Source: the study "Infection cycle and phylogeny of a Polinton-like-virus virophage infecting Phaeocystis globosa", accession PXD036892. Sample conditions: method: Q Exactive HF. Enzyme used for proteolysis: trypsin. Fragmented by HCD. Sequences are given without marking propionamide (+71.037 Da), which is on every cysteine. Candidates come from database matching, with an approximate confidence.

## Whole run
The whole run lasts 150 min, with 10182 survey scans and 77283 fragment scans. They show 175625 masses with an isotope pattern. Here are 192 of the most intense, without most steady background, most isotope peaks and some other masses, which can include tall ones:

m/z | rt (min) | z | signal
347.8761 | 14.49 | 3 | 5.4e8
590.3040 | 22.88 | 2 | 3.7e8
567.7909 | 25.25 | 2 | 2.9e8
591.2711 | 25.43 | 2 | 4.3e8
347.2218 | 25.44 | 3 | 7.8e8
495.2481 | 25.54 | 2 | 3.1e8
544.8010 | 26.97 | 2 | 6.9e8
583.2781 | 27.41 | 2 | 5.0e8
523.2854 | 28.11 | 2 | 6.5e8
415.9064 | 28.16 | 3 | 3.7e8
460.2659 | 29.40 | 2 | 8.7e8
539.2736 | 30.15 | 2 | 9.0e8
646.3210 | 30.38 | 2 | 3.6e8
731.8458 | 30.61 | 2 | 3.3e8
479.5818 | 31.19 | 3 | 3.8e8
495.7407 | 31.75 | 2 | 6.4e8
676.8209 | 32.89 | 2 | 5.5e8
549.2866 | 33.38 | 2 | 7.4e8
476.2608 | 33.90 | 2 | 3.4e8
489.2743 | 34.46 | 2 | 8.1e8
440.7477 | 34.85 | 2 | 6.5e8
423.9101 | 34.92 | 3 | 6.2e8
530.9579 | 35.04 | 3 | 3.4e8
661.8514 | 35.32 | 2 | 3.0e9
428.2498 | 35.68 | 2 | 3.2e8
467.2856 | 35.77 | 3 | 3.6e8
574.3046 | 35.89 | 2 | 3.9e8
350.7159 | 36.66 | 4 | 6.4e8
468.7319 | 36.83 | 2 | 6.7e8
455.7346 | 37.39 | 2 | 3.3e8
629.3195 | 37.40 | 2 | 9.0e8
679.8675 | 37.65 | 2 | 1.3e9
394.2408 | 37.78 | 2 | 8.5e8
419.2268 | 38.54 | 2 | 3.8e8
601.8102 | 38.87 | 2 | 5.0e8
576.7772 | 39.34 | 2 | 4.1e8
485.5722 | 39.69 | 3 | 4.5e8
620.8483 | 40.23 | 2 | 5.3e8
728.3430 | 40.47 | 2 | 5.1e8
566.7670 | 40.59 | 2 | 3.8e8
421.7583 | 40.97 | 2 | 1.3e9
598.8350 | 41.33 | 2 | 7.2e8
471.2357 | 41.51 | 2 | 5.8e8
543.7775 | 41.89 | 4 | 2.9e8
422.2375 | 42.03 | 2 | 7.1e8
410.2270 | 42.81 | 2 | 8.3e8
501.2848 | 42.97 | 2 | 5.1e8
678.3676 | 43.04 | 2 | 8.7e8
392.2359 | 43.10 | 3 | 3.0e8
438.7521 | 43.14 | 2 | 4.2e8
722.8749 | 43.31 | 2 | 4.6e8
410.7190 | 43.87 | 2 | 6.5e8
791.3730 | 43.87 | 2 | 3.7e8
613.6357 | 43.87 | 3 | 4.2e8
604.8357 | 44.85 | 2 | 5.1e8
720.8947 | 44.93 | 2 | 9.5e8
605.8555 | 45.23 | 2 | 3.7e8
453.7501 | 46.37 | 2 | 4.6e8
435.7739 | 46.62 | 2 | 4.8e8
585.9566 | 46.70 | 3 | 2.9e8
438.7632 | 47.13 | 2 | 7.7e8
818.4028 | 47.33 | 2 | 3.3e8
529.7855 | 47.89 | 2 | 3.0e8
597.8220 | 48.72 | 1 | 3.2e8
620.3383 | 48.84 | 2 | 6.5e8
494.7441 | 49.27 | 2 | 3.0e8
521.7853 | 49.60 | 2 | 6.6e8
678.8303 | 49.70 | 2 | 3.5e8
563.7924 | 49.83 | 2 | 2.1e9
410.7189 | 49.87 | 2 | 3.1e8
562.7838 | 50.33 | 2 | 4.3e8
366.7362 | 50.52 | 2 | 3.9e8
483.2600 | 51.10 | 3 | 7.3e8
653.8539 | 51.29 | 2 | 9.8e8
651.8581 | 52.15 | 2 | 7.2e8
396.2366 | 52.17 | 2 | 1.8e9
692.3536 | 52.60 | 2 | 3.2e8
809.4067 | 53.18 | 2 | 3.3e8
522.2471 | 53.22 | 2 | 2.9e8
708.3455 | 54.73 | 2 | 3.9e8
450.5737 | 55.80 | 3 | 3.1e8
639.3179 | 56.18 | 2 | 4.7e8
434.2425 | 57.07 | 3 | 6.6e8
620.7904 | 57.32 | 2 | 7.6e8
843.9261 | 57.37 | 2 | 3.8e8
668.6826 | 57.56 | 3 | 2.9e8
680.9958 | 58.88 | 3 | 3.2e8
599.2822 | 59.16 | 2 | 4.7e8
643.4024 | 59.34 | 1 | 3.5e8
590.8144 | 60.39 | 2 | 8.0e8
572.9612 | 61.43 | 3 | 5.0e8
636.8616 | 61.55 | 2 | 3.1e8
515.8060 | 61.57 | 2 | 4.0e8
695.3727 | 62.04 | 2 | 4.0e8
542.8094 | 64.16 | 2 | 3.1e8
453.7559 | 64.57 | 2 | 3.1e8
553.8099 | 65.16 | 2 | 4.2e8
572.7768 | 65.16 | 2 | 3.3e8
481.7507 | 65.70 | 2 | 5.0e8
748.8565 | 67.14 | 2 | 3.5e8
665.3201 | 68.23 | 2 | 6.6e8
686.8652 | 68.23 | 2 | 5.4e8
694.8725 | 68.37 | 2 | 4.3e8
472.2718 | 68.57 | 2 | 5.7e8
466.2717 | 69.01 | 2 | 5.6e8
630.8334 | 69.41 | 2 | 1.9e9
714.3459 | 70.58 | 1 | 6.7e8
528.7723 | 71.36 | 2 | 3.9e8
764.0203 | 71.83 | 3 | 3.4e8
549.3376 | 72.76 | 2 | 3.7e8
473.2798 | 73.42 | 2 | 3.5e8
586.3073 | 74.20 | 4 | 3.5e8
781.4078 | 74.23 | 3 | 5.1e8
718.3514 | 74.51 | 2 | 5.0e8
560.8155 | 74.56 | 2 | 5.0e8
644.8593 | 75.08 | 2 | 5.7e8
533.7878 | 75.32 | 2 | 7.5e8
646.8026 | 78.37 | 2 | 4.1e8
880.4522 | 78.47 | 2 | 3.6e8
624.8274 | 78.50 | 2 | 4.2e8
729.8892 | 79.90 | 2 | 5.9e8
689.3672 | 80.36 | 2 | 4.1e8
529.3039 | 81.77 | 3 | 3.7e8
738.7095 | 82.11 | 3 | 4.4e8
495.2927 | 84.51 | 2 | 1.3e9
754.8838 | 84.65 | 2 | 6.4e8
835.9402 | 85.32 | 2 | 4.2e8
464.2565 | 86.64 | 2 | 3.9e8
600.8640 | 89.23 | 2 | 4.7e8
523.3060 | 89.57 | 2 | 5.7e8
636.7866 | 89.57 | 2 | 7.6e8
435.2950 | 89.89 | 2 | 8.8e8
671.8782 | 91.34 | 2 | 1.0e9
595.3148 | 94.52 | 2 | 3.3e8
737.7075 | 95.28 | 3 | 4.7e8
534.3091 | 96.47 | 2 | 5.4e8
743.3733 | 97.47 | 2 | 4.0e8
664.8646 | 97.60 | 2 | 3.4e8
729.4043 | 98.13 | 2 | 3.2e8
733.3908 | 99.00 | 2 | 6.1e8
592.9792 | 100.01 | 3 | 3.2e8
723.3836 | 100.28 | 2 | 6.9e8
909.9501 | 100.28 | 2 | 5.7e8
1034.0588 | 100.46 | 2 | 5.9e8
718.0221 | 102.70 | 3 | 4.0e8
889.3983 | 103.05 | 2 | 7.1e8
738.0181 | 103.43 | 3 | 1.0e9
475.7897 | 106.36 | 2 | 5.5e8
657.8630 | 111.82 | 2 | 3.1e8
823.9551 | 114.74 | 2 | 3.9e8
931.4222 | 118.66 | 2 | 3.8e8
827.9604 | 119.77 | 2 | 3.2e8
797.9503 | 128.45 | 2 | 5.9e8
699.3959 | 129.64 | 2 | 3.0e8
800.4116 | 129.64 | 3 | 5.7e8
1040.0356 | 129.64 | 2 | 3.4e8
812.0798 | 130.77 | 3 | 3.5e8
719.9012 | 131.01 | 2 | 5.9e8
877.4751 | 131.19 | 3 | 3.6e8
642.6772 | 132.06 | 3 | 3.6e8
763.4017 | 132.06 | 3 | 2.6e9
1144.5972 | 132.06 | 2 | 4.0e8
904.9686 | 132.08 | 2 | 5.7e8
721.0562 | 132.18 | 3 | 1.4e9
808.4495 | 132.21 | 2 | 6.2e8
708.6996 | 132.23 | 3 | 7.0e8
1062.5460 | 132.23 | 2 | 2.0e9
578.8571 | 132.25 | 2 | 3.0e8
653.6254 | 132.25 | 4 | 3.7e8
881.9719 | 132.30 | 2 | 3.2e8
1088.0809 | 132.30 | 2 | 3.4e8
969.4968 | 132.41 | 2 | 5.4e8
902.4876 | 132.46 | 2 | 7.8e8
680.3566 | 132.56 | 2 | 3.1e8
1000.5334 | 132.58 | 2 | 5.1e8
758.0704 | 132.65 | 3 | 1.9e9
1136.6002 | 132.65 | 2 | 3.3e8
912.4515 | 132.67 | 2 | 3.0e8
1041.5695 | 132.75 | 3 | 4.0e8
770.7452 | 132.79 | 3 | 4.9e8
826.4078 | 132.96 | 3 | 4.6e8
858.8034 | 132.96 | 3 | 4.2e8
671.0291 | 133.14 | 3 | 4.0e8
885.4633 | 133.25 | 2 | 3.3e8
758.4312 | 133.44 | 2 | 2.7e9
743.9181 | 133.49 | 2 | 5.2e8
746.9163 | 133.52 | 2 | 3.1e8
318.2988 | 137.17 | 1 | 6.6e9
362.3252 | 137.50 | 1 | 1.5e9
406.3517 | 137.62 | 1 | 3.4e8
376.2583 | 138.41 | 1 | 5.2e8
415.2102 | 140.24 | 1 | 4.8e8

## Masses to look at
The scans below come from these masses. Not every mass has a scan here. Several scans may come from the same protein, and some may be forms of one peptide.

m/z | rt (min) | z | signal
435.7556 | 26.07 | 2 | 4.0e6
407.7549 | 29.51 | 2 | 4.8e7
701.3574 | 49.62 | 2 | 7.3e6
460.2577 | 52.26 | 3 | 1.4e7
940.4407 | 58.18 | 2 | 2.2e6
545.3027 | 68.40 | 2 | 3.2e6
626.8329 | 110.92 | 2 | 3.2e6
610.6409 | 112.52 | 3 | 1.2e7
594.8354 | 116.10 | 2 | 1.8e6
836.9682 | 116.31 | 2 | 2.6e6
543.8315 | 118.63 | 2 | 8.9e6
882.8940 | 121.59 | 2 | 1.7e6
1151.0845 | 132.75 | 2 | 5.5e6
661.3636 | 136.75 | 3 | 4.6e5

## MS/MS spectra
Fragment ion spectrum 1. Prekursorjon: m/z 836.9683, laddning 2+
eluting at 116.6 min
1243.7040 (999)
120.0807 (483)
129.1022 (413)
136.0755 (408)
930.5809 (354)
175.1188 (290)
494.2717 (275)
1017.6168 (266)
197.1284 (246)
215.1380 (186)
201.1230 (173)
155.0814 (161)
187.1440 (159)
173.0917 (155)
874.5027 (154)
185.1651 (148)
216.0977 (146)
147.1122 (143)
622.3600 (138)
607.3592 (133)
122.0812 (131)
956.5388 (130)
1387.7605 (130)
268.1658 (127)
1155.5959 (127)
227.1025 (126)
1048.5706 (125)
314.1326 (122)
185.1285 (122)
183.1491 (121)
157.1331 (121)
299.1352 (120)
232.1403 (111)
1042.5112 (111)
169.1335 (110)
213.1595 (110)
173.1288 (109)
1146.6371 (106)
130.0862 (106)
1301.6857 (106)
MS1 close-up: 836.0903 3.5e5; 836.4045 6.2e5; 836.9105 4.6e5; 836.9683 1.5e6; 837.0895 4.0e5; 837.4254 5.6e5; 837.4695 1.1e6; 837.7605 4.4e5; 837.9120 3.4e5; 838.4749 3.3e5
Assignment: LTAGSPESPLLIYVGR
Est. probability: 0.99
Protein: Glycosyl transferase family 1 domain-containing protein (PANT1444_LOCUS3063, A0A7S0E2X3, Phaeocystis antarctica)
Peaks accounted for: 175.12 (y(1)), 232.14 (y(2)), 494.27 (y(4)), 607.36 (y(5)), 930.58 (y(8)), 1017.62 (y(9)), 1146.64 (y(10)), 1243.70 (y(11)), 622.36 (y(11)²⁺), 1387.76 (y(13)), 215.14 (b(2)), 197.13 (b(2)-H2O), 268.17 (b(3)-H2O), 1048.57 (b(11)-H2O), 187.14 (a(2)), 155.08 (TA-H2O internal), 173.09 (TA internal), 216.10 (AGS internal), 227.10 (PE internal), 314.13 (SPE internal), 136.08 (immonium Y)

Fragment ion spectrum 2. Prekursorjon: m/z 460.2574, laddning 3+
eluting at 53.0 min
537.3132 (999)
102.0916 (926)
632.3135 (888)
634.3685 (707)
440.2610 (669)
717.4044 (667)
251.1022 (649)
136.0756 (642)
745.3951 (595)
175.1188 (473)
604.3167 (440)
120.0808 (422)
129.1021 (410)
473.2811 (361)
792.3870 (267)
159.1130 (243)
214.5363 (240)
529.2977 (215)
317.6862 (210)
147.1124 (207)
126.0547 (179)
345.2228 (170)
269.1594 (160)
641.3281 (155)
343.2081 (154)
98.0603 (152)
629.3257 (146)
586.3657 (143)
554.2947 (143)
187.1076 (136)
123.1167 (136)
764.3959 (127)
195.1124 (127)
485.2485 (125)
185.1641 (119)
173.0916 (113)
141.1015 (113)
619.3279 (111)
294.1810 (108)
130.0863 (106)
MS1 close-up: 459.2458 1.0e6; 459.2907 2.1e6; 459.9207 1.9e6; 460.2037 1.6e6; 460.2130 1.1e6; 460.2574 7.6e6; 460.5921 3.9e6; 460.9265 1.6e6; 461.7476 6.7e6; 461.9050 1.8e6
Assignment: LREETYLQAVR selected as M+1
Est. probability: 0.99
Protein: Glycosyl transferase family 1 domain-containing protein (PANT1444_LOCUS3063, A0A7S0E2X3, Phaeocystis antarctica)
Peaks accounted for: 175.12 (y(1)), 345.22 (y(3)), 473.28 (y(4)), 586.37 (y(5)), 629.33 (b(5)), 792.39 (b(6)), 764.40 (a(6)), 136.08 (immonium Y)

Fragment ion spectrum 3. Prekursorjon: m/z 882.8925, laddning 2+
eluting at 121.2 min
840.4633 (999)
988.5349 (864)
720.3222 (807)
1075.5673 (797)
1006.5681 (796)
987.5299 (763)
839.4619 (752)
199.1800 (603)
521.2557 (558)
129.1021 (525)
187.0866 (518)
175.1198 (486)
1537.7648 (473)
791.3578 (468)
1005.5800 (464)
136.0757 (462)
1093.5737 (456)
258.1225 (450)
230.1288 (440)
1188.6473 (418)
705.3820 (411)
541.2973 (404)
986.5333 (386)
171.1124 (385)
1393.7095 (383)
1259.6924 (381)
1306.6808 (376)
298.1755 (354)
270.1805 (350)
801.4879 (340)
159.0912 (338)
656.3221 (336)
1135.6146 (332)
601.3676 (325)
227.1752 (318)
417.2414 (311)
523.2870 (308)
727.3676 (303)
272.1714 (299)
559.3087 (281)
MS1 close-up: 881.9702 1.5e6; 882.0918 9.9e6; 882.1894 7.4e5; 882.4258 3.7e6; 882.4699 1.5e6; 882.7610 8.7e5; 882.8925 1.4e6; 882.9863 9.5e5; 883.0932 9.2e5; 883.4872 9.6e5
Assignment: not identified

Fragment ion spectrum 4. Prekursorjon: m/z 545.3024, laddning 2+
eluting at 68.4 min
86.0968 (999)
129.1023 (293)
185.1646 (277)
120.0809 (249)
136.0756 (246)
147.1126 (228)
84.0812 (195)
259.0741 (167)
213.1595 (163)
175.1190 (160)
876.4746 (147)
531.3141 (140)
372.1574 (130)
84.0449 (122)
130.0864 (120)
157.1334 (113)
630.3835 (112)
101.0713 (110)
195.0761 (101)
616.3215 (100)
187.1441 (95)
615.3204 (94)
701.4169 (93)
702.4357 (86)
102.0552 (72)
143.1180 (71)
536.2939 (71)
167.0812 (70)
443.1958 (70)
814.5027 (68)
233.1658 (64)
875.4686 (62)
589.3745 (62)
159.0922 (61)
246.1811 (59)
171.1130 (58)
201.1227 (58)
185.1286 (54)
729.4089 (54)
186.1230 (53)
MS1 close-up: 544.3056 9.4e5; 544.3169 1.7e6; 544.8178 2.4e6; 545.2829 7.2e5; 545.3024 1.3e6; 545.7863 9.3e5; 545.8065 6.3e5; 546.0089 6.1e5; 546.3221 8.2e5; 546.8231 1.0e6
Assignment: QM(ox)LAVGDLVK
Est. probability: 0.99
Protein: KOW domain-containing protein (PANT1444_LOCUS16174, A0A7S0F4A6, Phaeocystis antarctica)
Peaks accounted for: 147.11 (y(1)), 246.18 (y(2)), 531.31 (y(5)), 630.38 (y(6)), 701.42 (y(7)), 814.50 (y(8)), 129.10 (y(1)-H2O), 130.09 (y(1)-NH3), 259.07 (b(2)-NH3), 372.16 (b(3)-NH3), 443.20 (b(4)-NH3), 101.07 (a(1)), 536.29 (precursor-H2O²⁺), 143.12 (AV-CO internal), 157.13 (LA-CO internal), 171.11 (AV internal), 185.13 (LA internal), 185.16 (LV-CO internal), 213.16 (LV internal), 84.04 (immonium Q-NH3), 84.08 (immonium K-NH3), 86.10 (immonium L/I)

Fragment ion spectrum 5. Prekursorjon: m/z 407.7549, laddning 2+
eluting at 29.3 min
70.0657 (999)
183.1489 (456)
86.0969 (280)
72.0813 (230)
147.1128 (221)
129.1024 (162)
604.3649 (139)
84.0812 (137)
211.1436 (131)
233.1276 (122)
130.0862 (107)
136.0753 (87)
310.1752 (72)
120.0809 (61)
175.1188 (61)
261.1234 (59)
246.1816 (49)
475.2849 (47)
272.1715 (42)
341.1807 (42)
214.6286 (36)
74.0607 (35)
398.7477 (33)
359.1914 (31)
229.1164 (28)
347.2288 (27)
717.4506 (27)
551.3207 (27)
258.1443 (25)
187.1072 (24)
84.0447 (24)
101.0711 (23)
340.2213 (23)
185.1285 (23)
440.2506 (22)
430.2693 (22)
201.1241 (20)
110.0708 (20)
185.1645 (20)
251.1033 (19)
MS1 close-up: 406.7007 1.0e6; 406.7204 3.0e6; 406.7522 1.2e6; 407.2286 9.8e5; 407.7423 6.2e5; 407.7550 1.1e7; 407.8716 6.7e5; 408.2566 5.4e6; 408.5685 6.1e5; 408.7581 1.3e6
Assignment: unassigned

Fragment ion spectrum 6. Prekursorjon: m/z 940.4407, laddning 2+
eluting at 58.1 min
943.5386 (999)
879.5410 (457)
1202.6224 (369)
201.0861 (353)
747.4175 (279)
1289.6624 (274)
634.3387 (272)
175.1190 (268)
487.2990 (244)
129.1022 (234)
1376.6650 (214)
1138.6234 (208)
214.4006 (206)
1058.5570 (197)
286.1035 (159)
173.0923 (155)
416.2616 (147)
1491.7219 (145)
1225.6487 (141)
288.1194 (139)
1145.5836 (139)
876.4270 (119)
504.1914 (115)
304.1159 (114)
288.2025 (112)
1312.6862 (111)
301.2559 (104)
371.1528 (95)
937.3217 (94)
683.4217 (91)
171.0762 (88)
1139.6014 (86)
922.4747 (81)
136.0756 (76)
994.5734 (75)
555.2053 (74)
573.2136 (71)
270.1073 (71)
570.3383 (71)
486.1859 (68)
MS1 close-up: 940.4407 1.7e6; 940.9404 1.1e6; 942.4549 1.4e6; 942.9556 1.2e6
Assignment: AESTDSSGSDPVLM(ox)AQLR
Est. probability: 0.99
Protein: PCI domain-containing protein (PANT1444_LOCUS7378, A0A7S0HHU9, Phaeocystis antarctica)
Peaks accounted for: 175.12 (y(1)), 288.20 (y(2)), 416.26 (y(3)), 487.30 (y(4)), 634.34 (y(5)), 747.42 (y(6)), 943.54 (y(8)), 1058.56 (y(9)), 1145.58 (y(10)), 1202.62 (y(11)), 1289.66 (y(12)), 1376.67 (y(13)), 1491.72 (y(14)), 201.09 (b(2)), 288.12 (b(3)), 504.19 (b(5)), 937.32 (b(10)), 570.34 (y(5)-CH4SO), 683.42 (y(6)-CH4SO), 879.54 (y(8)-CH4SO), 994.57 (y(9)-CH4SO), 1138.62 (y(11)-CH4SO), 1225.65 (y(12)-CH4SO), 1312.69 (y(13)-CH4SO), 270.11 (b(3)-H2O), 371.15 (b(4)-H2O), 486.19 (b(5)-H2O), 573.21 (b(6)-H2O), 173.09 (a(2)), 286.10 (STD-H2O internal), 304.12 (STD internal)

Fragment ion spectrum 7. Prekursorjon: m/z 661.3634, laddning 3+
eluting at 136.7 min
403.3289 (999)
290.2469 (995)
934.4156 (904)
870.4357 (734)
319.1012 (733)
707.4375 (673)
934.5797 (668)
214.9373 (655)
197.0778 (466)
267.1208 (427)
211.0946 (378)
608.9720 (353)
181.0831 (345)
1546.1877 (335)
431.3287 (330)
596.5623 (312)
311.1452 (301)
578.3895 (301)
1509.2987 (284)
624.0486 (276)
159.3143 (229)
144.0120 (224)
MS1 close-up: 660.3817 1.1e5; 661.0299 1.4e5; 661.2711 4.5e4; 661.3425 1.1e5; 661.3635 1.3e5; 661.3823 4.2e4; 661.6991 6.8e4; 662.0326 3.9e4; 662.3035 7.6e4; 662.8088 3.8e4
Assignment: unidentified

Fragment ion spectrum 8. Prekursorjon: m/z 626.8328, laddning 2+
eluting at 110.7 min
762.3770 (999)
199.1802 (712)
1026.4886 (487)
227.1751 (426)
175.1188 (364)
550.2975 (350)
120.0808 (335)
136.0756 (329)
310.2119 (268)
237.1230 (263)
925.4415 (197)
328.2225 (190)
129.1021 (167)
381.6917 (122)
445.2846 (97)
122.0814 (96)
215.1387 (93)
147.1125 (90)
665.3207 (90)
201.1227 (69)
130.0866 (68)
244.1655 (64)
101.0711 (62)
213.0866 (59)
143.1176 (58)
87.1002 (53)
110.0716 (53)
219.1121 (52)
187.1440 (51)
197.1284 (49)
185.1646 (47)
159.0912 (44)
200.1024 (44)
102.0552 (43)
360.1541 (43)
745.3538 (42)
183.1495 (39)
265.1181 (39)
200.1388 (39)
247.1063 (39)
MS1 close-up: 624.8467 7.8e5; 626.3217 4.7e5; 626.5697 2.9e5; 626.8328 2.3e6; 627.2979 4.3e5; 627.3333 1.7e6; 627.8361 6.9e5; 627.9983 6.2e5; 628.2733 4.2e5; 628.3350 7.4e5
Assignment: LLTYPDFLDR
Est. probability: 0.99
Protein: ArsA/GET3 Anion-transporting ATPase-like domain-containing protein (PANT1444_LOCUS188, A0A7S0HAV3, Phaeocystis antarctica)
Peaks accounted for: 175.12 (y(1)), 550.30 (y(4)), 665.32 (y(5)), 762.38 (y(6)), 381.69 (y(6)²⁺), 925.44 (y(7)), 1026.49 (y(8)), 227.18 (b(2)), 328.22 (b(3)), 745.35 (y(6)-NH3), 310.21 (b(3)-H2O), 199.18 (a(2)), 187.14 (LT-CO internal), 197.13 (LT-H2O internal), 213.09 (PD internal), 215.14 (LT internal), 237.12 (TY-CO internal), 247.11 (TY-H2O internal), 265.12 (TY internal), 360.15 (PDF internal), 120.08 (immonium F), 136.08 (immonium Y)

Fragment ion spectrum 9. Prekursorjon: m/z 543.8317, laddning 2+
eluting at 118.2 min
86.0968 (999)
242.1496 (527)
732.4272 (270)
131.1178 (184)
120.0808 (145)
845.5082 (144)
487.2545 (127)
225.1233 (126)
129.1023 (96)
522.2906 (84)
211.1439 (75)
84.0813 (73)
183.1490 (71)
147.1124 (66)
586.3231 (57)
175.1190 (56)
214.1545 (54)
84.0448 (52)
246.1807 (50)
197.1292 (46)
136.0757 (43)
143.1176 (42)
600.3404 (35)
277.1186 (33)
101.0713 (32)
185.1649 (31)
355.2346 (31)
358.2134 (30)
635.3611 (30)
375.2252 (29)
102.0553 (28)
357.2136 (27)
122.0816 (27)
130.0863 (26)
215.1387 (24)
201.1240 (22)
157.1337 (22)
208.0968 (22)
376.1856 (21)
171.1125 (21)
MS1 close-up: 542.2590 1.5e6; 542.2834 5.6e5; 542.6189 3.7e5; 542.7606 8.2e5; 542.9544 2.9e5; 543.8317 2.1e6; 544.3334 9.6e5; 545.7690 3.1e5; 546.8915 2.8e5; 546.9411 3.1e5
Assignment: IQLPIFEVK
Est. probability: 0.99
Protein: Cell growth-regulating nucleolar protein-like winged helix domain-containing protein (PANT1444_LOCUS18227, A0A7S0HYL0, Phaeocystis antarctica)
Peaks accounted for: 147.11 (y(1)), 246.18 (y(2)), 375.23 (y(3)), 522.29 (y(4)), 732.43 (y(6)), 845.51 (y(7)), 242.15 (b(2)), 355.23 (b(3)), 129.10 (y(1)-H2O), 130.09 (y(1)-NH3), 357.21 (y(3)-H2O), 225.12 (b(2)-NH3), 214.15 (a(2)), 183.15 (LP-CO internal), 211.14 (LP internal), 277.12 (FE internal), 358.21 (PIF internal), 376.19 (FEV internal), 487.25 (PIFE internal), 586.32 (PIFEV internal), 84.04 (immonium E-H2O), 84.08 (immonium K-NH3), 86.10 (immonium L/I), 101.07 (immonium Q), 102.06 (immonium E), 120.08 (immonium F)

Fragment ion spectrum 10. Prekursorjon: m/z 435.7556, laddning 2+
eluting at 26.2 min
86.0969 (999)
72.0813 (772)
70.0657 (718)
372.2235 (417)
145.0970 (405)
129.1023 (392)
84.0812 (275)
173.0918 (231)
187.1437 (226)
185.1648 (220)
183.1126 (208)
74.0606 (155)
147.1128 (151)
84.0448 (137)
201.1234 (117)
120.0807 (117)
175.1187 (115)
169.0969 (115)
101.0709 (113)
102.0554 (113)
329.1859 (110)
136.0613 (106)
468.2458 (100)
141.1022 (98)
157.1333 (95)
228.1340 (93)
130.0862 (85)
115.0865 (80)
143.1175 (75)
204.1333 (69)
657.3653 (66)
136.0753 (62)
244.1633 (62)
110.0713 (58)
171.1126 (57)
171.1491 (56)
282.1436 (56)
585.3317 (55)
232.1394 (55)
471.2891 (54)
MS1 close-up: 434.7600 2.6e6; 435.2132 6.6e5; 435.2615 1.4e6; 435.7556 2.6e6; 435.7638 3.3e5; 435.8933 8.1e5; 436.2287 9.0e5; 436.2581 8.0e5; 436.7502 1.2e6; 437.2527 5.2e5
Assignment: TAINVPAGK
Est. probability: 0.99
Protein: 3-dehydroquinate synthase (PANT1444_LOCUS4049, A0A7S0E569, Phaeocystis antarctica)
Peaks accounted for: 147.11 (y(1)), 204.13 (y(2)), 372.22 (y(4)), 471.29 (y(5)), 585.33 (y(6)), 173.09 (b(2)), 129.10 (y(1)-H2O), 130.09 (y(1)-NH3), 74.06 (a(1)), 145.10 (a(2)), 141.10 (PA-CO internal), 169.10 (PA internal), 228.13 (IN internal), 70.07 (immonium P), 72.08 (immonium V), 84.08 (immonium K-NH3), 86.10 (immonium L/I)

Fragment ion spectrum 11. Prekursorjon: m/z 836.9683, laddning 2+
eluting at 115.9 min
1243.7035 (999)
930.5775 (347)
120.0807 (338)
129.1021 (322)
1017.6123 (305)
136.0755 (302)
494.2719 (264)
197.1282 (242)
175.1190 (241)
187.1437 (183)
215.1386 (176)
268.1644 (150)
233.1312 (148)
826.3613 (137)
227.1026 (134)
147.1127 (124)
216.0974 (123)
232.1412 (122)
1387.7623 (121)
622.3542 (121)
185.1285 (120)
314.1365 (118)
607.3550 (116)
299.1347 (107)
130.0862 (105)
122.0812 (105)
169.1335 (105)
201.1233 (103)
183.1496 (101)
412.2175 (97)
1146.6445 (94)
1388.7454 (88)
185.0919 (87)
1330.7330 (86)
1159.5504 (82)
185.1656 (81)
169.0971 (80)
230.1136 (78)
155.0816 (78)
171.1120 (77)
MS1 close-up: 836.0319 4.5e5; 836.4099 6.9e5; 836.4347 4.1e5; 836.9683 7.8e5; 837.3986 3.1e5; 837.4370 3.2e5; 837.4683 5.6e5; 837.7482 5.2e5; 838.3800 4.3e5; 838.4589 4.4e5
Same precursor as scan 1. The peaks in common include scan 1's y(4), y(5), y(8), y(9), y(10), y(11), y(11)²⁺ and y(13).
Assignment: LTAGSPESPLLIYVGR
Est. probability: 0.99
Protein: Glycosyl transferase family 1 domain-containing protein (PANT1444_LOCUS3063, A0A7S0E2X3, Phaeocystis antarctica)
Peaks accounted for: 175.12 (y(1)), 232.14 (y(2)), 494.27 (y(4)), 607.36 (y(5)), 930.58 (y(8)), 1017.61 (y(9)), 1146.64 (y(10)), 1243.70 (y(11)), 622.35 (y(11)²⁺), 1330.73 (y(12)), 1387.76 (y(13)), 215.14 (b(2)), 197.13 (b(2)-H2O), 268.16 (b(3)-H2O), 412.22 (b(5)-H2O), 187.14 (a(2)), 185.09 (SP internal), 216.10 (AGS internal), 227.10 (PE internal), 230.11 (TAG internal), 314.14 (SPE internal), 136.08 (immonium Y)

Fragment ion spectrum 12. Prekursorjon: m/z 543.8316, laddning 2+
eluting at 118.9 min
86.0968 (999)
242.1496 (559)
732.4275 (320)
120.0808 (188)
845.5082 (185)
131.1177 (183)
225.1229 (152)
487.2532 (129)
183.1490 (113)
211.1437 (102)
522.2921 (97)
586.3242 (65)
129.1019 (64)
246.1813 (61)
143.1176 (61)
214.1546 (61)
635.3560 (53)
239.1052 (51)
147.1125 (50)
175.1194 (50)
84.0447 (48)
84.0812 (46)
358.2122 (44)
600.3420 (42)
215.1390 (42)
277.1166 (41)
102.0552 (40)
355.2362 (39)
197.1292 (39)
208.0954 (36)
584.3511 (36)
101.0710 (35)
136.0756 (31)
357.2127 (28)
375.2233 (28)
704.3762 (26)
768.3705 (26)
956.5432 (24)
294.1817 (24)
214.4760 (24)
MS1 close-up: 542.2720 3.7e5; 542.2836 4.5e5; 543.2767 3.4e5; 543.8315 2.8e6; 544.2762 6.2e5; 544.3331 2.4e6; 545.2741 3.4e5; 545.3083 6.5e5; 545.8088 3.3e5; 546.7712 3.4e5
Same precursor as scan 9. The peaks in common include that scan's b(2), b(3), y(1), y(2), y(3), y(4), y(6) and y(7).
Assignment: IQLPIFEVK
Est. probability: 0.99
Protein: Cell growth-regulating nucleolar protein-like winged helix domain-containing protein (PANT1444_LOCUS18227, A0A7S0HYL0, Phaeocystis antarctica)
Peaks accounted for: 147.11 (y(1)), 246.18 (y(2)), 375.22 (y(3)), 522.29 (y(4)), 732.43 (y(6)), 845.51 (y(7)), 242.15 (b(2)), 355.24 (b(3)), 129.10 (y(1)-H2O), 357.21 (y(3)-H2O), 956.54 (y(8)-NH3), 225.12 (b(2)-NH3), 214.15 (a(2)), 183.15 (LP-CO internal), 211.14 (LP internal), 277.12 (FE internal), 358.21 (PIF internal), 487.25 (PIFE internal), 586.32 (PIFEV internal), 84.04 (immonium E-H2O), 84.08 (immonium K-NH3), 86.10 (immonium L/I), 101.07 (immonium Q), 102.06 (immonium E), 120.08 (immonium F)

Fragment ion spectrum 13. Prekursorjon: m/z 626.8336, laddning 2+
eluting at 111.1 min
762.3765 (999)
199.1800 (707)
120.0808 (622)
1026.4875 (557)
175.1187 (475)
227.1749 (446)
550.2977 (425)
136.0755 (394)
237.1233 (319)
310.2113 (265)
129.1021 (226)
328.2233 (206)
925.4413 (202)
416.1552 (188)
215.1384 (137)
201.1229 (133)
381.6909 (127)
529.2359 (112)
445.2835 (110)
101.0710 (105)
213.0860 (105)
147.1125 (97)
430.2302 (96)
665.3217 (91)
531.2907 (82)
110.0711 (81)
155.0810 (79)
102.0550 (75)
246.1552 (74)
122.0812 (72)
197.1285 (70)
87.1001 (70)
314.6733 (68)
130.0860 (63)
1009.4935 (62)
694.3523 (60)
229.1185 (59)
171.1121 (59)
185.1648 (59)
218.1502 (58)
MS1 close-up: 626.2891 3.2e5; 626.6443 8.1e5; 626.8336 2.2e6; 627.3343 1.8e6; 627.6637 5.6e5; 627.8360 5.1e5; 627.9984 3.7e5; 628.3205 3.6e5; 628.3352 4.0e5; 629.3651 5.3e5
Same precursor as scan 8 and at about the same time. Shared peaks include scan 8's b(3), y(1), y(4), y(5), y(6), y(6)²⁺, y(7) and y(8).
Assignment: LLTYPDFLDR
Est. probability: 0.99
Protein: ArsA/GET3 Anion-transporting ATPase-like domain-containing protein (PANT1444_LOCUS188, A0A7S0HAV3, Phaeocystis antarctica)
Peaks accounted for: 175.12 (y(1)), 550.30 (y(4)), 665.32 (y(5)), 762.38 (y(6)), 381.69 (y(6)²⁺), 925.44 (y(7)), 1026.49 (y(8)), 227.17 (b(2)), 328.22 (b(3)), 310.21 (b(3)-H2O), 199.18 (a(2)), 197.13 (LT-H2O internal), 201.12 (LD-CO internal), 213.09 (PD internal), 215.14 (LT internal), 229.12 (LD internal), 120.08 (immonium F), 136.08 (immonium Y)

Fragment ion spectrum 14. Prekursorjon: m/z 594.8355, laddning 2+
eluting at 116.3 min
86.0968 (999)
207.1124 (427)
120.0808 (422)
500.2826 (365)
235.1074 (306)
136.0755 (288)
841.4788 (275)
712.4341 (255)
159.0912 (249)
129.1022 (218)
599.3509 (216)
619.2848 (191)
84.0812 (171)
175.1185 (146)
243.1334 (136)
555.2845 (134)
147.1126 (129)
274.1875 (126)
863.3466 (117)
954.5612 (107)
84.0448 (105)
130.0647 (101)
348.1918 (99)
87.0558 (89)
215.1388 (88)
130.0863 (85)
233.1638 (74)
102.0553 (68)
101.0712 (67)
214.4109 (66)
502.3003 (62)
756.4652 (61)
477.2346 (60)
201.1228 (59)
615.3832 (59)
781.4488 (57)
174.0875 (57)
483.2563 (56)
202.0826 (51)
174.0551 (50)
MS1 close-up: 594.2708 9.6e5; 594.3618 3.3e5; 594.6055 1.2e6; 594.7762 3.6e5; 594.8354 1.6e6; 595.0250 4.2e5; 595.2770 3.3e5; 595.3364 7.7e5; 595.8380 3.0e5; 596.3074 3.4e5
Assignment: SFLELVPEVR
Est. probability: 0.99
Protein: PCI domain-containing protein (PANT1444_LOCUS7378, A0A7S0HHU9, Phaeocystis antarctica)
Peaks accounted for: 175.12 (y(1)), 274.19 (y(2)), 500.28 (y(4)), 599.35 (y(5)), 712.43 (y(6)), 841.48 (y(7)), 954.56 (y(8)), 235.11 (b(2)), 348.19 (b(3)), 477.23 (b(4)), 483.26 (y(4)-NH3), 207.11 (a(2)), 215.14 (LE-CO internal), 243.13 (LE internal), 84.04 (immonium E-H2O), 86.10 (immonium L/I), 102.06 (immonium E), 120.08 (immonium F)

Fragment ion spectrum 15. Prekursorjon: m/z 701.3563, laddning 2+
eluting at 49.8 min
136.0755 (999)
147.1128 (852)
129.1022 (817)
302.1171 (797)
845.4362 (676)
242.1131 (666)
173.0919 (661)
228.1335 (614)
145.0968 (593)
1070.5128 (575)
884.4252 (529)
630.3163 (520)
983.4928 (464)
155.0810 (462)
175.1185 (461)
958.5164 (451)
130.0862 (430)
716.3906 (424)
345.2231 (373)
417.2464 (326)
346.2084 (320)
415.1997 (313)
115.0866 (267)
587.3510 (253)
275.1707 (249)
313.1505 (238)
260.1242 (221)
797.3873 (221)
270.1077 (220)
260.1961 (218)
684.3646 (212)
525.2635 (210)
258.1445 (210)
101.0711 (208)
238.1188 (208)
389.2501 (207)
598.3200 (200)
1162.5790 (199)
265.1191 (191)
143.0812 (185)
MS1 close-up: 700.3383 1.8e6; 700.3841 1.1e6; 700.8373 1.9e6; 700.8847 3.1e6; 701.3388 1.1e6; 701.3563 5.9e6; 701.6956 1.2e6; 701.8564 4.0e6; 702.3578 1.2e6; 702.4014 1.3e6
Assignment: AAPGM(ox)IEEGLAAQK
Est. probability: 0.98
Protein: Thioredoxin domain-containing protein (PANT1444_LOCUS1382, A0A7S0DY12, Phaeocystis antarctica)
Peaks accounted for: 147.11 (y(1)), 275.17 (y(2)), 346.21 (y(3)), 417.25 (y(4)), 587.35 (y(6)), 716.39 (y(7)), 845.44 (y(8)), 958.52 (y(9)), 1162.58 (y(11)), 630.32 (y(12)²⁺), 143.08 (b(2)), 129.10 (y(1)-H2O), 130.09 (y(1)-NH3), 258.14 (y(2)-NH3), 598.32 (y(12)-CH4SO²⁺), 115.09 (a(2)), 302.12 (PGM(ox) internal), 415.20 (PGM(ox)I internal), 101.07 (immonium Q)

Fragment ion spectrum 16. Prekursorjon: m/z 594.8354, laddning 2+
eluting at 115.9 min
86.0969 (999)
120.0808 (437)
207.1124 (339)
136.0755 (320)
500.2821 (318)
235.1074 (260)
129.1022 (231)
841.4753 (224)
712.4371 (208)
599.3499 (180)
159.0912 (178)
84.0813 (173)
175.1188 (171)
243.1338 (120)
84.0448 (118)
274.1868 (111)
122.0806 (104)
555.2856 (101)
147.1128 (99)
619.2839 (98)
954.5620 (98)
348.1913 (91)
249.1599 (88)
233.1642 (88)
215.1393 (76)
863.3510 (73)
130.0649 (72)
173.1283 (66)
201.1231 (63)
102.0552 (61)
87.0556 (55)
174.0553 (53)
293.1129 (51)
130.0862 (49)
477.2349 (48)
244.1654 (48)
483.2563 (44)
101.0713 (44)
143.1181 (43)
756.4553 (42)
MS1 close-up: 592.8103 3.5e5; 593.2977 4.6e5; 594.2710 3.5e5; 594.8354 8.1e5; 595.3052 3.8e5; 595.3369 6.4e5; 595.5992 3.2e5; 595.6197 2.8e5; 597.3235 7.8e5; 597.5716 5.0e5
Same precursor as scan 14 and at about the same time. Recurring here: scan 14's b(4), y(1), y(2), y(4), y(5), y(6), y(7) and y(8).
Assignment: SFLELVPEVR
Est. probability: 0.99
Protein: PCI domain-containing protein (PANT1444_LOCUS7378, A0A7S0HHU9, Phaeocystis antarctica)
Peaks accounted for: 175.12 (y(1)), 274.19 (y(2)), 500.28 (y(4)), 599.35 (y(5)), 712.44 (y(6)), 841.48 (y(7)), 954.56 (y(8)), 235.11 (b(2)), 348.19 (b(3)), 477.23 (b(4)), 483.26 (y(4)-NH3), 207.11 (a(2)), 215.14 (LE-CO internal), 243.13 (LE internal), 84.04 (immonium E-H2O), 86.10 (immonium L/I), 102.06 (immonium E), 120.08 (immonium F)

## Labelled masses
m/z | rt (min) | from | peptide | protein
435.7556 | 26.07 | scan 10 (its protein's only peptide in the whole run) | TAINVPAGK | 3-dehydroquinate synthase (A0A7S0E569) (rests on one peptide)
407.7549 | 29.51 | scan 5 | not assigned | -
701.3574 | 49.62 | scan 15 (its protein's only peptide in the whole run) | AAPGM(ox)IEEGLAAQK | Thioredoxin domain-containing protein (A0A7S0DY12) (rests on one peptide)
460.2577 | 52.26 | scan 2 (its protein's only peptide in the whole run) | LREETYLQAVR selected as M+1 | Glycosyl transferase family 1 domain-containing protein (A0A7S0E2X3) (rests on one peptide)
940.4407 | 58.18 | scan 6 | AESTDSSGSDPVLM(ox)AQLR | PCI domain-containing protein (A0A7S0HHU9)
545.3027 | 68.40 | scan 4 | QM(ox)LAVGDLVK | KOW domain-containing protein (A0A7S0F4A6)
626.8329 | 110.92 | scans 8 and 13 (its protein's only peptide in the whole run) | LLTYPDFLDR | ArsA/GET3 Anion-transporting ATPase-like domain-containing protein (A0A7S0HAV3) (rests on one peptide)
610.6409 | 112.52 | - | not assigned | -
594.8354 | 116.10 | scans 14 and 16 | SFLELVPEVR | PCI domain-containing protein (A0A7S0HHU9)
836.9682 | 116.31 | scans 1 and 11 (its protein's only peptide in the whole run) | LTAGSPESPLLIYVGR | Glycosyl transferase family 1 domain-containing protein (A0A7S0E2X3) (rests on one peptide)
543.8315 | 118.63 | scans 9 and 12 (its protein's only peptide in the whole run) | IQLPIFEVK | Cell growth-regulating nucleolar protein-like winged helix domain-containing protein (A0A7S0HYL0) (rests on one peptide)
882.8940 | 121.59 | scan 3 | not assigned | -
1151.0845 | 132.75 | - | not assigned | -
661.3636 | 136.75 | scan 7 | not assigned | -

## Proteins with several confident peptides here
- Scans 1, 2 and 11: 2 peptides of Glycosyl transferase family 1 domain-containing protein (PANT1444_LOCUS3063, A0A7S0E2X3, Phaeocystis antarctica). These scans cover residues 24-39 and 192-202 of its 329 residues.
- Scans 6, 14 and 16: 2 peptides of PCI domain-containing protein (PANT1444_LOCUS7378, A0A7S0HHU9, Phaeocystis antarctica). These scans cover residues 164-181 and 250-259 of its 425 residues.